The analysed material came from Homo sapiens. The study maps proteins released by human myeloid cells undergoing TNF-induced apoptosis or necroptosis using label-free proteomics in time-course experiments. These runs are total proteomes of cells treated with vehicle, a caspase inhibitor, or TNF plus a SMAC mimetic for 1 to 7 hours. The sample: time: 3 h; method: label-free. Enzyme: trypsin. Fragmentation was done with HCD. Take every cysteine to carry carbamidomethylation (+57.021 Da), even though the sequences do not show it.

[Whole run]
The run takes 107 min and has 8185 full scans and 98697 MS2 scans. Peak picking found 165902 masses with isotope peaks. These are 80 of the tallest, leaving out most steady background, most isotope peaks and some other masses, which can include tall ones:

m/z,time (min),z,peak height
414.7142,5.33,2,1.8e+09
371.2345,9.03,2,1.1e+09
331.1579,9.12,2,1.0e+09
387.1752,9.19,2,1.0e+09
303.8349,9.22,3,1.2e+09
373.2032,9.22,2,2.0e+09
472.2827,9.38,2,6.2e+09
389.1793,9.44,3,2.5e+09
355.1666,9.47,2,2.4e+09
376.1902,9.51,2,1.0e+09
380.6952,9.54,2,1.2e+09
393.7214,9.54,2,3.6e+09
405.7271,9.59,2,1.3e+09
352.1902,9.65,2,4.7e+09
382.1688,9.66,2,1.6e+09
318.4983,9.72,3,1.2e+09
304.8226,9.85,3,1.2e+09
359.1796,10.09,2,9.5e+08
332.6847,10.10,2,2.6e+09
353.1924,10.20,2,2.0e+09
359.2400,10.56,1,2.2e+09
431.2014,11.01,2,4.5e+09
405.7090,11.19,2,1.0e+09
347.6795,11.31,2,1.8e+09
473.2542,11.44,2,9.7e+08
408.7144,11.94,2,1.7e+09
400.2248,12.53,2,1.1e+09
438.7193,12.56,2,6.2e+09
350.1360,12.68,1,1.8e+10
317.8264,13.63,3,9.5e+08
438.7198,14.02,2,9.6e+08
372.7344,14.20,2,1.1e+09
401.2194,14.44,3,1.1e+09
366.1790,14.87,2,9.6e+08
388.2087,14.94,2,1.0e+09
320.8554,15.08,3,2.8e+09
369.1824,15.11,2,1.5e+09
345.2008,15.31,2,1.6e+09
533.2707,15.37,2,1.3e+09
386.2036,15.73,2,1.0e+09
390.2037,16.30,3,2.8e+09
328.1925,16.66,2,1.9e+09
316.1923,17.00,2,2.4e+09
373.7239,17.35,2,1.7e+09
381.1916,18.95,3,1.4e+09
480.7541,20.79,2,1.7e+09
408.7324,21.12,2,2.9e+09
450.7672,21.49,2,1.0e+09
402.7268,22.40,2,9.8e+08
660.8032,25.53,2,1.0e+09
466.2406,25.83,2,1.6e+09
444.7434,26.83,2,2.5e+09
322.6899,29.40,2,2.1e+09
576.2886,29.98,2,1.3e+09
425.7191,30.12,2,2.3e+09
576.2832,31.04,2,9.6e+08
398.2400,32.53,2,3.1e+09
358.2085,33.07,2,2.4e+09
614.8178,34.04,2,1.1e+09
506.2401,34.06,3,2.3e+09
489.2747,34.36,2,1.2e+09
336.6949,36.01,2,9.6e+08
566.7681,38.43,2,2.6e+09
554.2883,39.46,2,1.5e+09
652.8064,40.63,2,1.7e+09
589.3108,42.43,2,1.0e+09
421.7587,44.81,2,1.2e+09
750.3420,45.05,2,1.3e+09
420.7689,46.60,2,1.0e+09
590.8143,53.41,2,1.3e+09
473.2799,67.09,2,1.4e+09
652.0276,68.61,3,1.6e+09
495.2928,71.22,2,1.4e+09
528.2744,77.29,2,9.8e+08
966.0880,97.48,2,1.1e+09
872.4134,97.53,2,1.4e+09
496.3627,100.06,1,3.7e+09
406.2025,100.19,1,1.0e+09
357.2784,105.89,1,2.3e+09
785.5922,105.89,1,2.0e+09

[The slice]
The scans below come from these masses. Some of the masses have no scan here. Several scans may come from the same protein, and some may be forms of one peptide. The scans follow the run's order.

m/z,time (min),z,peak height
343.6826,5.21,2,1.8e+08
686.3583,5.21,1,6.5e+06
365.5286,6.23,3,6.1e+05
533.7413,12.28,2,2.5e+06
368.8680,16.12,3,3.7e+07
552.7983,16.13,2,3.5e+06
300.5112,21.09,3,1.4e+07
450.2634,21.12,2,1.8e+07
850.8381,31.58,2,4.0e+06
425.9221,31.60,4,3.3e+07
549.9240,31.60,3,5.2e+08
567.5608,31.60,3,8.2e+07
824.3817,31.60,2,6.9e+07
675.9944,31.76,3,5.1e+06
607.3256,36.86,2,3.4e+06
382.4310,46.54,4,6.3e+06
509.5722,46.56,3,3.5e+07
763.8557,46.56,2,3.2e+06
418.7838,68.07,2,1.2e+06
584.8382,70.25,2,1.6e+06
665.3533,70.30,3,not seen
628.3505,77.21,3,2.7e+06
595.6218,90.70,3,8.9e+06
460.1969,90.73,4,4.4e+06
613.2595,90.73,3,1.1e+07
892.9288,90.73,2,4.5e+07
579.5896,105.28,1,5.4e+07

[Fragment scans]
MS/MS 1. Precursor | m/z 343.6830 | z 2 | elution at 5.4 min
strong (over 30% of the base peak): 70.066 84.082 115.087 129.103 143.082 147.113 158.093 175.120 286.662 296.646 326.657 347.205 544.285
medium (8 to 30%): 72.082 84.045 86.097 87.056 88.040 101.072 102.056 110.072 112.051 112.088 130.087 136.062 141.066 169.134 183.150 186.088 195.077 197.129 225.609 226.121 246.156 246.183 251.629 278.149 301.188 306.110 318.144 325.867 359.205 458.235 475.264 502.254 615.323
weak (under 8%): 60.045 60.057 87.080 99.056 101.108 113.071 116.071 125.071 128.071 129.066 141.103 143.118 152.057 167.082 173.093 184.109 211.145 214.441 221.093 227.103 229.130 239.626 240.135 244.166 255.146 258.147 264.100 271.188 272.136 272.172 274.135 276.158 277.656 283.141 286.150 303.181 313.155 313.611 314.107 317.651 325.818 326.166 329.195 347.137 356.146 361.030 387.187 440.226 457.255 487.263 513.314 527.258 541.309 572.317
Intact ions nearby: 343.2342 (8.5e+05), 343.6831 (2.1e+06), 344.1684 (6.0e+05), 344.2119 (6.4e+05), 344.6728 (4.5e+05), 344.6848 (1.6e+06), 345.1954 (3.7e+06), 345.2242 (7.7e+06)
Call: AAGQSPR
Assignment confidence: very strong
Lower-ranked matches: -
Ions assigned: imm S (60.045), imm P (70.066), imm Q-NH3 (84.045), imm Q (101.072), imm R-NH3 (112.088), a2 (115.087), b2-H2O (125.071), b2 (143.082), y1-NH3 (158.093), y1 (175.120), y2-NH3 (255.146), y2 (272.172), y3 (359.205), y4 (487.263), y5-NH3 (527.258), y5 (544.285), y6 (615.323)

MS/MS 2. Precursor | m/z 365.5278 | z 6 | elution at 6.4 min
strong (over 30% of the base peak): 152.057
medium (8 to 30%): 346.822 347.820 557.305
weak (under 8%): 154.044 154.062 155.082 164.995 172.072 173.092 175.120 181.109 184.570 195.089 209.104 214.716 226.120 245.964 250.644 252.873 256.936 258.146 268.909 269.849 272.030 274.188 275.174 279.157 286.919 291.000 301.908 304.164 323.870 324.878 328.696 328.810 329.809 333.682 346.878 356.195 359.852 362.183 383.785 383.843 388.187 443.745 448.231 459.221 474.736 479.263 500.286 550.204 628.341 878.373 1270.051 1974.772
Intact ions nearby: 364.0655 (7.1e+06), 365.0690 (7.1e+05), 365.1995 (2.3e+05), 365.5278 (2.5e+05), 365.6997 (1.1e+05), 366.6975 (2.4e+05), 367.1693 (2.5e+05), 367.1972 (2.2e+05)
Call: no peptide assigned

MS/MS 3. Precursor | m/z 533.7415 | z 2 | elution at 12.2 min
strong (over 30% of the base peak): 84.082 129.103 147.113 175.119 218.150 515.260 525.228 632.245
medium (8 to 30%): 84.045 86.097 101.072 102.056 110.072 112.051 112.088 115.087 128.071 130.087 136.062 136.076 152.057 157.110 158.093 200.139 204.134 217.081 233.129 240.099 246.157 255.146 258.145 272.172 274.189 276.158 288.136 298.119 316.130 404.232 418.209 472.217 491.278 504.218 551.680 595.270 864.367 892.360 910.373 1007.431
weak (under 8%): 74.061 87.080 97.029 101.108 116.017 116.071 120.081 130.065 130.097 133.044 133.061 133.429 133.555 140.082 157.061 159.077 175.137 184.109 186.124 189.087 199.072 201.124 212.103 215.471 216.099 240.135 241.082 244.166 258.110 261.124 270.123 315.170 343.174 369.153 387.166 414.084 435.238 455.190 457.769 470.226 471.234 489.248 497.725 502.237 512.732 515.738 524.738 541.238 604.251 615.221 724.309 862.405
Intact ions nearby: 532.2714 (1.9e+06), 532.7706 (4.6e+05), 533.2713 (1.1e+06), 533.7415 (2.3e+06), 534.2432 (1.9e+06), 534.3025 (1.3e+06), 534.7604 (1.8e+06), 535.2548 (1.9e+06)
Call: RGEECPYR
Assignment confidence: very strong
Lower-ranked matches: -
Ions assigned: imm E-H2O (84.045), imm E (102.056), imm R-NH3 (112.088), imm C(cam) (133.044), imm Y (136.076), y1-H2O (157.110), y1-NH3 (158.093), y1 (175.119), b3 (343.174), y3-NH3 (418.209), y3 (435.238), b4-NH3 (455.190), b4 (472.217), precursor-H2O²⁺ (524.738), precursor-NH3²⁺ (525.228), y4 (595.270), a5 (604.251), b5-NH3 (615.221), b5 (632.245), y5 (724.309), a7 (864.367), b7 (892.360), y7 (910.373)

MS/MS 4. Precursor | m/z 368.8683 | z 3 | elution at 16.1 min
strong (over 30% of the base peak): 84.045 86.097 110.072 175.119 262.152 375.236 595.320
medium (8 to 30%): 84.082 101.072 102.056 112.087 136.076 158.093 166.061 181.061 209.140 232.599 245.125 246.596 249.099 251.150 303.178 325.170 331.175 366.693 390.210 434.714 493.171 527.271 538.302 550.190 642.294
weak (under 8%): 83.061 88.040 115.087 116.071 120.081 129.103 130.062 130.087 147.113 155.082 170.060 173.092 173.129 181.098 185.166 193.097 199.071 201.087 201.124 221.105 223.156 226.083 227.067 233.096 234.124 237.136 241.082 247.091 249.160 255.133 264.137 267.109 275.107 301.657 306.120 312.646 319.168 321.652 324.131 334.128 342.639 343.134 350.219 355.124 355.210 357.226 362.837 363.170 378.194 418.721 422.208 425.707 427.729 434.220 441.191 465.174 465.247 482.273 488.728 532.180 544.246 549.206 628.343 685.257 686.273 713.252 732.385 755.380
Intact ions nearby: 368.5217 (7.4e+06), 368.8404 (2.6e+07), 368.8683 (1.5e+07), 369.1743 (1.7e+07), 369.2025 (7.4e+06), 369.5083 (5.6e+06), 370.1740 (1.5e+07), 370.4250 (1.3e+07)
Call: IHVIDHSGAR
Assignment confidence: very strong
Lower-ranked matches: -
Ions assigned: imm L/I (86.097), imm D (88.040), imm H (110.072), imm R-NH3 (112.087), y1-NH3 (158.093), y1 (175.119), a2 (223.156), b2 (251.150), y5-H2O²⁺ (255.133), y5²⁺ (264.137), y3 (303.178), y6-H2O²⁺ (312.646), y6²⁺ (321.652), y9³⁺ (331.175), b3 (350.219), y7²⁺ (378.194), y4 (390.210), y8-H2O²⁺ (418.721), y8²⁺ (427.729), int HVID (465.247), y5 (527.271), y6 (642.294), y7 (755.380)
Probable co-eluting peptide: QDEHGYISR (3+, m/z 368.84): y2 (262.152), y3 (375.236), y4 (538.302), y5 (595.320), y6 (732.385)

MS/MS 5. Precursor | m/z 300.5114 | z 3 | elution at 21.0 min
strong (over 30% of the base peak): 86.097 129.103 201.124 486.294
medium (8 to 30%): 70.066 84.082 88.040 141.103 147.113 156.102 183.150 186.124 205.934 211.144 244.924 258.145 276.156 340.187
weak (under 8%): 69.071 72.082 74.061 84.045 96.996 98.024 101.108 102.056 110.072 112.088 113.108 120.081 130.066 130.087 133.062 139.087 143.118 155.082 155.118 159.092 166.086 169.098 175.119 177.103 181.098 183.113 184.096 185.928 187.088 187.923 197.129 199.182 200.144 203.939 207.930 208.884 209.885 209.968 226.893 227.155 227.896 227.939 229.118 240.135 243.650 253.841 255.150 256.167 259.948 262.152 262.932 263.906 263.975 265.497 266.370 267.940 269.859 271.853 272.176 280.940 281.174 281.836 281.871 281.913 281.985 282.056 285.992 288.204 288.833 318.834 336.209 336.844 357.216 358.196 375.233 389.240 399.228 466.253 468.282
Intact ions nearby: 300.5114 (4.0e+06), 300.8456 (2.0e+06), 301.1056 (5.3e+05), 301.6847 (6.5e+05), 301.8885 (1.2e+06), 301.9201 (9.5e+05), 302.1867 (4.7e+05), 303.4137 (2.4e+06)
Call: DIGKPIEK
Assignment confidence: very strong
Lower-ranked matches: -
Ions assigned: imm P (70.066), y1²⁺ (74.061), imm E-H2O (84.045), imm K-NH3 (84.082), imm L/I (86.097), a1 (88.040), imm K (101.108), imm E (102.056), y1-H2O (129.103), y2-NH3²⁺ (130.066), y1-NH3 (130.087), y1 (147.113), a2 (201.124), b2 (229.118), y4²⁺ (243.650), a3 (258.145), y2 (276.156), y6²⁺ (336.209), int PIE (340.187), y3 (389.240), y4-H2O (468.282), y4 (486.294)

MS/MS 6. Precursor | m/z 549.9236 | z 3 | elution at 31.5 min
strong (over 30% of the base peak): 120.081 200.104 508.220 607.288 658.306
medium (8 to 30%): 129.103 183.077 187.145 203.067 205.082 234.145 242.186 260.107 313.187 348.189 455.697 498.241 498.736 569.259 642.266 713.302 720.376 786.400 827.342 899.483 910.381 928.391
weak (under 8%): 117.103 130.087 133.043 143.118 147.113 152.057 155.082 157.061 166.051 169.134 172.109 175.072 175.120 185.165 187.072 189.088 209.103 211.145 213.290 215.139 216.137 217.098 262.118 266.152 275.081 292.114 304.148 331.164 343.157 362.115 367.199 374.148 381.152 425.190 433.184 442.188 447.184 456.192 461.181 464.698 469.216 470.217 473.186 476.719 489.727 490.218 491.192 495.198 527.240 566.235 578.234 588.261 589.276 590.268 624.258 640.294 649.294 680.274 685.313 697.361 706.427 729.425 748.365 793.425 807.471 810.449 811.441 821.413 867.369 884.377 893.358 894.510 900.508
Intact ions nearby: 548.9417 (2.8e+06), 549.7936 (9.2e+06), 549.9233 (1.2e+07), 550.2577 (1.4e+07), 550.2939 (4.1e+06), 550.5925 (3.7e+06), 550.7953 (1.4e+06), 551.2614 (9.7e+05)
Call: FNAHGDANTIVCNSK
Assignment confidence: very strong
Lower-ranked matches: -
Ions assigned: imm F (120.081), y1-H2O (129.103), y1-NH3 (130.087), imm C(cam) (133.043), y1 (147.113), int DA (187.072), int TI-CO (187.145), int AH (209.103), int TI (215.139), y2-H2O (216.137), y2 (234.145), int VC (260.107), b2 (262.118), int CN (275.081), y5²⁺ (304.148), y3-NH3 (331.164), y3 (348.189), int CNS (362.115), int VCN (374.148), int AHGD (381.152), b9-H2O²⁺ (455.697), b9-NH3²⁺ (456.192), int VCNS (461.181), b9²⁺ (464.698), b4 (470.217), y4-NH3 (491.192), y4 (508.220), b5 (527.240), y5-H2O (589.276), y5-NH3 (590.268), y5 (607.288), b6-H2O (624.258), b6 (642.266), y12-H2O²⁺ (649.294), y12²⁺ (658.306), y13-NH3²⁺ (685.313), b7 (713.302), y6 (720.376), y7 (821.413), b8 (827.342), b9-H2O (910.381), b9 (928.391)
Probable co-eluting peptide: AQLKPPATSDA (2+, m/z 549.79): b2 (200.104), y2 (205.082), y3 (292.114), b3 (313.187), b7 (706.427), y8 (786.400), b8 (807.471), b9 (894.510), y9 (899.483)

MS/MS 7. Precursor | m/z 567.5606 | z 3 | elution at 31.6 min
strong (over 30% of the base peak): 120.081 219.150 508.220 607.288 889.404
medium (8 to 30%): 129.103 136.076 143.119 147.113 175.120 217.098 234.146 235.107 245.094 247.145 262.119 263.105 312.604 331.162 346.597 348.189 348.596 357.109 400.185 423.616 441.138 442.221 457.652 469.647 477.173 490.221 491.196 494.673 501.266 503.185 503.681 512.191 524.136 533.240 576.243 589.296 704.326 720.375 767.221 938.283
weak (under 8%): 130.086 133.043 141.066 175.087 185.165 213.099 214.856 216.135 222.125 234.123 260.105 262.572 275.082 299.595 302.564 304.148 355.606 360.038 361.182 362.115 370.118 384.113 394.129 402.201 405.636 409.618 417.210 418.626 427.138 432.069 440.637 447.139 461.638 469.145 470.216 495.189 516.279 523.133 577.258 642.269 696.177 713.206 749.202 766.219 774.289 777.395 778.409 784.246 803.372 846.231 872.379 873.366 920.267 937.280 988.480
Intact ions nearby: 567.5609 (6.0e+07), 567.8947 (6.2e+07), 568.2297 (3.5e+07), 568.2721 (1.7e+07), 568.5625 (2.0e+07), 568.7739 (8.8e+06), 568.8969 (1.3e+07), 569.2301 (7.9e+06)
Compared with scan 6, this peptide measures about 52.91 Da heavier. The peaks in common include that scan's b4, y1, y2, y3, y4, y5, y5²⁺ and y6. Moved by the same mass: scan 6's b7 to 766.219.
Call: FNAHGDANTIVCNSK and an iron(III) ion in place of three protons (+52.911 Da), position not fixed by the fragments
Assignment confidence: strong
Lower-ranked matches: -
Ions assigned: imm F (120.081), y1-H2O (129.103), y1-NH3 (130.086), imm C(cam) (133.043), y1 (147.113), y2-H2O (216.135), a2 (234.123), y2 (234.146), b2-NH3 (245.094), b2 (262.119), y5²⁺ (304.148), y3-NH3 (331.162), y3 (348.189), int CNS (362.115), b8²⁺ (440.637), a4 (442.221), b4 (470.216), y4-NH3 (491.196), y4 (508.220), y5 (607.288), y6 (720.375), b7 (766.219)

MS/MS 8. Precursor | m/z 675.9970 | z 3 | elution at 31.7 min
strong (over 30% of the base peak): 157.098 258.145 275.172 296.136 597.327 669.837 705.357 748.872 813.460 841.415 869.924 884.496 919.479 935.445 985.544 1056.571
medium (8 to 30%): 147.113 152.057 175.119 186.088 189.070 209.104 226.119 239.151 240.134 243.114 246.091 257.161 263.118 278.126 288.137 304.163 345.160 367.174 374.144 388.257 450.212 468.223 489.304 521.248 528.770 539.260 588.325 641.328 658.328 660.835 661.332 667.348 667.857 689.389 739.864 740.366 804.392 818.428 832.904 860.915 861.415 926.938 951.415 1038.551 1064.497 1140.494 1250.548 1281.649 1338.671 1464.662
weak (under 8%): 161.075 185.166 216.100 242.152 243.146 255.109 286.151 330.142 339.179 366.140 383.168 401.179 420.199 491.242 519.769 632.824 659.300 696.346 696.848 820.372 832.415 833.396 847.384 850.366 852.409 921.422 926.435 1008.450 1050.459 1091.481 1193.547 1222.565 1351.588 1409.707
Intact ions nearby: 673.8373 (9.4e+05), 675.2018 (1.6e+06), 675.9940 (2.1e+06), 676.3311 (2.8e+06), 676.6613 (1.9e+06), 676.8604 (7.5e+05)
Call: GVMGGQSAGPQHTEAETIQK
Assignment confidence: very strong
Lower-ranked matches: -
Ions assigned: y1 (147.113), b2 (157.098), int MG-CO (161.075), int GQ (186.088), int MG (189.070), int QS (216.100), int PQ (226.119), int IQ (242.152), int MGG (246.091), y2-H2O (257.161), y2-NH3 (258.145), y2 (275.172), b3 (288.137), int GGQS (330.142), b4 (345.160), int QHT (367.174), y3 (388.257), int GPQH (420.199), y4 (489.304), y9-H2O²⁺ (519.769), y9²⁺ (528.770), y11²⁺ (641.328), y12-H2O²⁺ (660.835), y12-H2O²⁺ iso1 (661.332), y12²⁺ (669.837), y6 (689.389), y13-H2O²⁺ (696.346), y13-NH3²⁺ (696.848), y13²⁺ (705.357), y14-H2O²⁺ (739.864), y14-NH3²⁺ (740.366), y14²⁺ (748.872), y15-NH3²⁺ (804.392), y7 (818.428), y16-H2O²⁺ (832.415), y16-NH3²⁺ (832.904), y16²⁺ (841.415), y17-H2O²⁺ (860.915), y17-NH3²⁺ (861.415), y17²⁺ (869.924), y8 (919.479), y18-H2O²⁺ (926.435), y18-NH3²⁺ (926.938), y18²⁺ (935.445), y11 (1281.649), y12 (1338.671), y13 (1409.707)

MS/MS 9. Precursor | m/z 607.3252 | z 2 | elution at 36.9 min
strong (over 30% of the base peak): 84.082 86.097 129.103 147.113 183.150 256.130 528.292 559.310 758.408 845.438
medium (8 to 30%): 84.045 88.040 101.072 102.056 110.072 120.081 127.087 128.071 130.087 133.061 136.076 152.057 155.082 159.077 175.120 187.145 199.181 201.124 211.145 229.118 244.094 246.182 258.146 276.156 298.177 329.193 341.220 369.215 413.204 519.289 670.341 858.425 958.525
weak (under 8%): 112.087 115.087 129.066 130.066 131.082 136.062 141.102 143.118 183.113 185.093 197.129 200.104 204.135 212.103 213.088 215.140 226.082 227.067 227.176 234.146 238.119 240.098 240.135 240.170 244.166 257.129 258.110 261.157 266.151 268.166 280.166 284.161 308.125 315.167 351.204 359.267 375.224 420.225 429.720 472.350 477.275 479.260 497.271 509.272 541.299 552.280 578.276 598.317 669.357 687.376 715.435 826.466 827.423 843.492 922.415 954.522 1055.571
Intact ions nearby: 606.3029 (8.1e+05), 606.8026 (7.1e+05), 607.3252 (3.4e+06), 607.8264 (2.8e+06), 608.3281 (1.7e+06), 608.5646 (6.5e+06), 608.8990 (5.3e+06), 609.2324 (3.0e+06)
Call: TGPLSAQPSVEK
Assignment confidence: very strong
Lower-ranked matches: -
Ions assigned: imm E-H2O (84.045), imm K-NH3 (84.082), imm L/I (86.097), imm Q (101.072), imm E (102.056), int GP-CO (127.087), y1-H2O (129.103), y1-NH3 (130.087), a2 (131.082), y1 (147.113), int GP (155.082), b2 (159.077), int LS-H2O (183.113), int PL-CO (183.150), int PS (185.093), int AQ (200.104), int LS (201.124), int PL (211.145), int VE (229.118), b3-H2O (238.119), b3 (256.130), y2-H2O (258.146), int PSV-H2O (266.151), int GPL (268.166), y2 (276.156), int PLS-H2O (280.166), int PSV (284.161), int PLS (298.177), a4 (341.220), b4-H2O (351.204), b4 (369.215), y3 (375.224), int PSVE (413.204), int PLSAQ (497.271), b6-H2O (509.272), y10-H2O²⁺ (519.289), y10²⁺ (528.292), y5-H2O (541.299), y5 (559.310), precursor-H2O²⁺ (598.317), y6-H2O (669.357), y6-NH3 (670.341), y6 (687.376), y7 (758.408), y8-H2O (827.423), y8 (845.438), y9 (958.525), y10 (1055.571)

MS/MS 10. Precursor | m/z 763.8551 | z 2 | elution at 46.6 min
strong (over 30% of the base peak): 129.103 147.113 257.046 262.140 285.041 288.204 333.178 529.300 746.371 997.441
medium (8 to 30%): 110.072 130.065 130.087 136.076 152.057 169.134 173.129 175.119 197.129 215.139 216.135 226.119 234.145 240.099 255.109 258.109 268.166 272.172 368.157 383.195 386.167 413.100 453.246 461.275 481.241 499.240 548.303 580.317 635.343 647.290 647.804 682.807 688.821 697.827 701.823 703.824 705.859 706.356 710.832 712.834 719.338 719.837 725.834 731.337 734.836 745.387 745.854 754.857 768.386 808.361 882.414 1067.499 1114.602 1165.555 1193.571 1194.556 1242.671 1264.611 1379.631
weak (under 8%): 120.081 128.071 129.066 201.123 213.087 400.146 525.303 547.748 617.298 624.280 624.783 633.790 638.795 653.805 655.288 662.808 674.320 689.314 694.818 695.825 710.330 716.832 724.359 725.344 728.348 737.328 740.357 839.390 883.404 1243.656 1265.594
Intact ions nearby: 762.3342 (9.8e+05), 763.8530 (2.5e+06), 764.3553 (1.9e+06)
Call: DRYYGINDPVADK at M+1
Assignment confidence: strong
Lower-ranked matches: -
Ions assigned: y1-H2O (129.103), y1-NH3 (130.087), imm Y (136.076), y1 (147.113), b2-NH3 (255.109), y2 (262.140), int PVA (268.166), y3 (333.178), int DPVA (383.195), y5 (529.300), b9²⁺ (547.748), b5 (655.288), y12²⁺ (705.859), y12²⁺ iso1 (706.356), y7-H2O (740.357), precursor-NH3²⁺ (754.857), b7 (882.414), b8 (997.441), b10 (1193.571), b11 (1264.611), b12 (1379.631)

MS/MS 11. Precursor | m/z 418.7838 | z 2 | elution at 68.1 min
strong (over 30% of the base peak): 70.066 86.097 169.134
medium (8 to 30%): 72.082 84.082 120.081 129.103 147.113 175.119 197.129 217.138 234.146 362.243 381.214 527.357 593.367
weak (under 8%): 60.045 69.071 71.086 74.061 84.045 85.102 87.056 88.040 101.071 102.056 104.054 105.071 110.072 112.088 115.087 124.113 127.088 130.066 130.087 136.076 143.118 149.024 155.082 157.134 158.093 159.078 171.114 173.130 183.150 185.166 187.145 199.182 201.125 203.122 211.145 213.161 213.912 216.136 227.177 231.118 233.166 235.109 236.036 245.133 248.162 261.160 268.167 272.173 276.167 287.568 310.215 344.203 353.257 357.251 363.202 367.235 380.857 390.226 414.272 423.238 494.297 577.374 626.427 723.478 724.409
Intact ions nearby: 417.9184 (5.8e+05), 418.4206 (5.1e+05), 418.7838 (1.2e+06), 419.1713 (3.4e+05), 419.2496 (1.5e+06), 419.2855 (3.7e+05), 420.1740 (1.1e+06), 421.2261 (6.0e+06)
Call: IPVIGPLK
Assignment confidence: strong
Lower-ranked matches: -
Ions assigned: imm P (70.066), imm V (72.082), imm K-NH3 (84.082), imm L/I (86.097), int GP-CO (127.088), y1-H2O (129.103), y1-NH3 (130.087), int IG-CO (143.118), y1 (147.113), int GP (155.082), int PV-CO (169.134), int IG (171.114), a2 (183.150), int VI-CO (185.166), int PV (197.129), b2 (211.145), int VI (213.161), int IGP (268.167), b3 (310.215), y3 (357.251), y7²⁺ (362.243), int PVIG (367.235), y4 (414.272), y5 (527.357), b6 (577.374), y6 (626.427), y7 (723.478)
Probable co-eluting peptide: LMVIFSK (2+, m/z 419.25): y2 (234.146), b2 (245.133), b3 (344.203), y3 (381.214), y4 (494.297), y5 (593.367), y6 (724.409)

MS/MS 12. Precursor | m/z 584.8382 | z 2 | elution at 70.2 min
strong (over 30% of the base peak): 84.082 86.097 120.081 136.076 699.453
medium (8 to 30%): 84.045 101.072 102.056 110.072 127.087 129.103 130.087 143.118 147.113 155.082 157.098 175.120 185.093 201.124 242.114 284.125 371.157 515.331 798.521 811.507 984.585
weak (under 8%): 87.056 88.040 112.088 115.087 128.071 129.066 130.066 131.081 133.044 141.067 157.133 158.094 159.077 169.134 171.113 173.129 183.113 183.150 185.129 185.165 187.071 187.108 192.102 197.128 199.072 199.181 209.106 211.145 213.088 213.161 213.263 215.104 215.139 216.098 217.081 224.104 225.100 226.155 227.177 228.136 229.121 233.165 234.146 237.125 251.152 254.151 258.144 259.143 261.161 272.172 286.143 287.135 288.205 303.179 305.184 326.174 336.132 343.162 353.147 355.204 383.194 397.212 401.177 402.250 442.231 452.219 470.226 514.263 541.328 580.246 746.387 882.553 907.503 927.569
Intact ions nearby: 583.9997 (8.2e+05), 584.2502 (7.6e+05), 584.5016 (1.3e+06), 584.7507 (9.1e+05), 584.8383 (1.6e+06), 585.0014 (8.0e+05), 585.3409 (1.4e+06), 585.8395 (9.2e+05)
Call: SPGEVLALVQR
Assignment confidence: very strong
Lower-ranked matches: -
Ions assigned: imm E-H2O (84.045), imm L/I (86.097), imm Q (101.072), imm E (102.056), imm R-NH3 (112.088), a2 (157.098), y1-NH3 (158.094), y1 (175.120), b2 (185.093), b3-H2O (224.104), b3 (242.114), int PGE (284.125), int GEV (286.143), y2 (303.179), a4 (343.162), b4-H2O (353.147), b4 (371.157), int PGEV (383.194), y3 (402.250), a5 (442.231), b5-H2O (452.219), b5 (470.226), y4 (515.331), y10²⁺ (541.328), y6 (699.453), y7 (798.521), y8 (927.569), y9 (984.585)

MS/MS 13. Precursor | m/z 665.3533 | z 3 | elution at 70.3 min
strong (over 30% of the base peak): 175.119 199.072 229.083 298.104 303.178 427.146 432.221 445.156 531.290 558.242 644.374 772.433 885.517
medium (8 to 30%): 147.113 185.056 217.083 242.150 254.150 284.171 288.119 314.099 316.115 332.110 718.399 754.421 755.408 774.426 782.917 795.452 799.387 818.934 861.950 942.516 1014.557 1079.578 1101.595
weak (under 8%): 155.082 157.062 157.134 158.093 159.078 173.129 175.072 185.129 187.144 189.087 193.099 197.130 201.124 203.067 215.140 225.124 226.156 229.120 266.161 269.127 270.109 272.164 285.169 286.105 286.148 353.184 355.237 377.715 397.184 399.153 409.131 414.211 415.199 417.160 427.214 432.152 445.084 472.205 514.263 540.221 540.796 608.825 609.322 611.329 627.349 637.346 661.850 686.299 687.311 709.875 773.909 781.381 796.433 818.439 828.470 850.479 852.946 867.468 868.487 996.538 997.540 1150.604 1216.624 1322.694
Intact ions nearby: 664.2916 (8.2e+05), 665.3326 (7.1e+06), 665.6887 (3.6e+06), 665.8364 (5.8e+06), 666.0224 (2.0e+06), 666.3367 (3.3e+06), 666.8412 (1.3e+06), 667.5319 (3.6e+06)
Call: GTLSAELTAAHFGGGGGLLHK
Assignment confidence: strong
Lower-ranked matches: -
Ions assigned: y1 (147.113), b2 (159.078), b3-H2O (254.150), y2-H2O (266.161), b3 (272.164), y2 (284.171), y13²⁺ (611.329), y14²⁺ (661.850), y15-NH3²⁺ (709.875), y15²⁺ (718.399), b8-H2O (755.408), y16-H2O²⁺ (773.909), y16²⁺ (782.917), y9 (795.452), b18²⁺ (799.387), y17²⁺ (818.439), y17²⁺ iso1 (818.934), y18-H2O²⁺ (852.946), y18²⁺ (861.950), y10 (942.516), y11 (1079.578), y12 (1150.604), y14 (1322.694)

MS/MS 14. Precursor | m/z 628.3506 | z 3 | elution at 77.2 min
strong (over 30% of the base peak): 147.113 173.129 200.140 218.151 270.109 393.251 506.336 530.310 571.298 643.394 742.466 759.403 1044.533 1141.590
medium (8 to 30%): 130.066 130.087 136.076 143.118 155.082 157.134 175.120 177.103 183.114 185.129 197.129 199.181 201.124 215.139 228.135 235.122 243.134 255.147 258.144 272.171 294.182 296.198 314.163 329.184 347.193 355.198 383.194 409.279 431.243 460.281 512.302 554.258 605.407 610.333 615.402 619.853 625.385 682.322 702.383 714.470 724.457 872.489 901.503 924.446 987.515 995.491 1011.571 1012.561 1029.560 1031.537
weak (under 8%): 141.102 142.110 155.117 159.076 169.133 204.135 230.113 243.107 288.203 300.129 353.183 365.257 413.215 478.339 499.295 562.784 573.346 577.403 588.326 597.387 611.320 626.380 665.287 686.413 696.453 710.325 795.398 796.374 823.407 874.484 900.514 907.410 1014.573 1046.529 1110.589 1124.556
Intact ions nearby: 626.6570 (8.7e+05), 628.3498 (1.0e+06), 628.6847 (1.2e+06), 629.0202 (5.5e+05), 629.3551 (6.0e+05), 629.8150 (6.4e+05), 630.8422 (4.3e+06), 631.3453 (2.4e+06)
Call: HPPVVLVPGDLGNQLEAK
Assignment confidence: very strong
Lower-ranked matches: -
Ions assigned: y1-NH3 (130.087), y1 (147.113), int PG (155.082), int PV-CO (169.133), int PV (197.129), y2-H2O (200.140), y2-NH3 (201.124), int LE-CO (215.139), y2 (218.151), b2 (235.122), int NQ (243.107), int LE (243.134), int PGD (270.109), int PPV (294.182), int PVV (296.198), int GNQ (300.129), b3-H2O (314.163), y3-H2O (329.184), y3 (347.193), int PGDL (383.194), int PPVV (393.251), int LGNQ (413.215), b4 (431.243), y4 (460.281), int PPVVL (506.336), b5-H2O (512.302), b5 (530.310), int PGDLGN (554.258), y11-NH3²⁺ (562.784), y11²⁺ (571.298), int PPVVLV (605.407), a6 (615.402), b6-H2O (625.385), b6 (643.394), y6 (702.383), a7 (714.470), b7-H2O (724.457), b7 (742.466), y7 (759.403), y8 (872.489), y9 (987.515), b10 (1011.571), y10 (1044.533), y11-NH3 (1124.556), y11 (1141.590)

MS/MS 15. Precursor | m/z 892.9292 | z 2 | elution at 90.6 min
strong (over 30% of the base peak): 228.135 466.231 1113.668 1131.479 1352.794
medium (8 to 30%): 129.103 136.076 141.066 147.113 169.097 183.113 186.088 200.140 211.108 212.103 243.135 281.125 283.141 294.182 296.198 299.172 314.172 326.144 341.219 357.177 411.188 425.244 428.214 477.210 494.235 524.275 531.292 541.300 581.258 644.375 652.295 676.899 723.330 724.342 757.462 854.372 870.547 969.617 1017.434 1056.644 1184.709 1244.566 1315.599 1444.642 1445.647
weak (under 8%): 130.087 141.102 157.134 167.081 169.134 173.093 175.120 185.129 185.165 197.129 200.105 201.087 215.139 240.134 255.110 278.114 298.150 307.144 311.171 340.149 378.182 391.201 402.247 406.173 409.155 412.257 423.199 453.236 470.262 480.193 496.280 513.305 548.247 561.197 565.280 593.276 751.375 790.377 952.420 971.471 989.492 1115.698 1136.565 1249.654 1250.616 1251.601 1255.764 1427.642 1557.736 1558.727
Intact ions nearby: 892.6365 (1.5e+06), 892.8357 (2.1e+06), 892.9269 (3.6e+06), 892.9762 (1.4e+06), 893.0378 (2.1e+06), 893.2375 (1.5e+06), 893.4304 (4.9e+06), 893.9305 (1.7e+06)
Call: LNLEAINYMAADGDFK
Assignment confidence: very strong
Lower-ranked matches: -
Ions assigned: y1-H2O (129.103), y1-NH3 (130.087), imm Y (136.076), y1 (147.113), int AI-CO (157.134), int EA-CO (173.093), int AI (185.129), a2 (200.140), int EA (201.087), b2-NH3 (211.108), int LE-CO (215.139), b2 (228.135), int LE (243.135), int NY (278.114), y2 (294.182), int AIN (299.172), int LEA (314.172), b3 (341.219), int NLE (357.177), y3-H2O (391.201), int NYM (409.155), int NLEA (428.214), b4-NH3 (453.236), y4 (466.231), b4 (470.262), int NYMA (480.193), a5 (513.305), b5-NH3 (524.275), b5 (541.300), y5 (581.258), y6 (652.295), y7 (723.330), y8 (854.372), y9 (1017.434), y10 (1131.479), y11 (1244.566), y12 (1315.599), y13 (1444.642), y13 iso1 (1445.647), y14 (1557.736), y14 iso1 (1558.727)

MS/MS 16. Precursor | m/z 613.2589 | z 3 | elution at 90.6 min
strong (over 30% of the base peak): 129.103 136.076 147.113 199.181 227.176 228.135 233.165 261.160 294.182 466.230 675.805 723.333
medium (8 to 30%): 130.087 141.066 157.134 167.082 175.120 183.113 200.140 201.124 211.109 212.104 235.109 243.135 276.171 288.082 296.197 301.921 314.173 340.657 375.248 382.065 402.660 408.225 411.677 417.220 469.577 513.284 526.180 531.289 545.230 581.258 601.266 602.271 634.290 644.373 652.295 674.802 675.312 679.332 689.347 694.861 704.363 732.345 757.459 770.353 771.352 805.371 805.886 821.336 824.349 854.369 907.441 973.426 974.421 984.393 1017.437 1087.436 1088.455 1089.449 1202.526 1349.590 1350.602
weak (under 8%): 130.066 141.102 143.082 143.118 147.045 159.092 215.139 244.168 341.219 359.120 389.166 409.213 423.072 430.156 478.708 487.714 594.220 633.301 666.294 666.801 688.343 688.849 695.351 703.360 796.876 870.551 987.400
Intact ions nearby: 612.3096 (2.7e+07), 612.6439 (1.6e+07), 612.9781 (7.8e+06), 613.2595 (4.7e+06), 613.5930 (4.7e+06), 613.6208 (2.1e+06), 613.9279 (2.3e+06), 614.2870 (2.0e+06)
Relative to scan 15, this peptide measures about 52.91 Da heavier. The peaks in common include that scan's y1, y2, y4, y5, y6, y7, y8 and y9.
Call: LNLEAINYMAADGDFK plus an iron(III) ion in place of three protons (+52.911 Da), site not determined
Assignment confidence: strong
Lower-ranked matches: -
Ions assigned: y1-H2O (129.103), y1-NH3 (130.087), imm Y (136.076), y1 (147.113), a2 (200.140), b2-NH3 (211.109), b2 (228.135), y2-H2O (276.171), int DGD (288.082), y2 (294.182), b3 (341.219), int ADGD (359.120), y3 (409.213), y4 (466.230), y5 (581.258), y6-H2O (634.290), y6 (652.295), y7 (723.333), b7 (821.336), y8 (854.369), b8 (984.393), y9 (1017.437)

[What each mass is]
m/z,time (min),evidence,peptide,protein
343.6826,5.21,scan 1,AAGQSPR,TBCB
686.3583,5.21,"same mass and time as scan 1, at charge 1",AAGQSPR,TBCB
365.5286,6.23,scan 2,not assigned,-
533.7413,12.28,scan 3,RGEECPYR,RBM22
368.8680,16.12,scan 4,IHVIDHSGAR,TBCB
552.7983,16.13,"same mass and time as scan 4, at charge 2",IHVIDHSGAR,TBCB
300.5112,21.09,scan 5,DIGKPIEK,EDF1
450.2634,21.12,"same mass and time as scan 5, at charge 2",DIGKPIEK,EDF1
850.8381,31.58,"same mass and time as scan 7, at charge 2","FNAHGDANTIVCNSK, carrying an iron(III) ion in place of three protons (+52.911 Da) at an undetermined site",LGALS1
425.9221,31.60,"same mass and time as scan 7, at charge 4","FNAHGDANTIVCNSK and an iron(III) ion in place of three protons (+52.911 Da), position not fixed by the fragments",LGALS1
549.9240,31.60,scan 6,FNAHGDANTIVCNSK,LGALS1
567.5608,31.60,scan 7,FNAHGDANTIVCNSK with an iron(III) ion in place of three protons (+52.911 Da) (unlocalised),LGALS1
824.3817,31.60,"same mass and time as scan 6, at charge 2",FNAHGDANTIVCNSK,LGALS1
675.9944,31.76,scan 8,GVMGGQSAGPQHTEAETIQK,USO1
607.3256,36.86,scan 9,TGPLSAQPSVEK,CENPU
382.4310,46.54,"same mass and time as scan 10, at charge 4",DRYYGINDPVADK at M+1,RBM22
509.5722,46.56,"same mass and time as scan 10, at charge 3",DRYYGINDPVADK at M+1,RBM22
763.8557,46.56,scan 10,DRYYGINDPVADK at M+1,RBM22
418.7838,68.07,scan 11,IPVIGPLK,PLA2G15
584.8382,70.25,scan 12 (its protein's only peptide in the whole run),SPGEVLALVQR,HAUS5 (rests on one peptide)
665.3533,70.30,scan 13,GTLSAELTAAHFGGGGGLLHK,NOP14
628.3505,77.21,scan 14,HPPVVLVPGDLGNQLEAK,PLA2G15
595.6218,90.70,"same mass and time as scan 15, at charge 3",LNLEAINYMAADGDFK,LGALS1
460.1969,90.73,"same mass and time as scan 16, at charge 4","LNLEAINYMAADGDFK, carrying an iron(III) ion in place of three protons (+52.911 Da) at an undetermined site",LGALS1
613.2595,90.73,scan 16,"LNLEAINYMAADGDFK, carrying an iron(III) ion in place of three protons (+52.911 Da) at an undetermined site",LGALS1
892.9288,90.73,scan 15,LNLEAINYMAADGDFK,LGALS1
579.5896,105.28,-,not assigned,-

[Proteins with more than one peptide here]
- Scans 1 and 4: 2 peptides of Tubulin-folding cofactor B (TBCB, Q99426). These scans cover residues 85-94 and 169-175 of its 244 residues.
- Scans 3 and 10: 2 peptides of Pre-mRNA-splicing factor RBM22 (RBM22, Q9NW64). These scans cover residues 175-182 and 200-212 of its 420 residues.
- Scans 6, 7, 15 and 16: 2 peptides of Galectin-1 (LGALS1, P09382). These scans cover residues 50-64 and 113-128 of its 135 residues.
- Scans 11 and 14: 2 peptides of Lysosomal phospholipase A and acyltransferase (PLA2G15, Q8NCC3). These scans cover residues 37-54 and 248-255 of its 412 residues.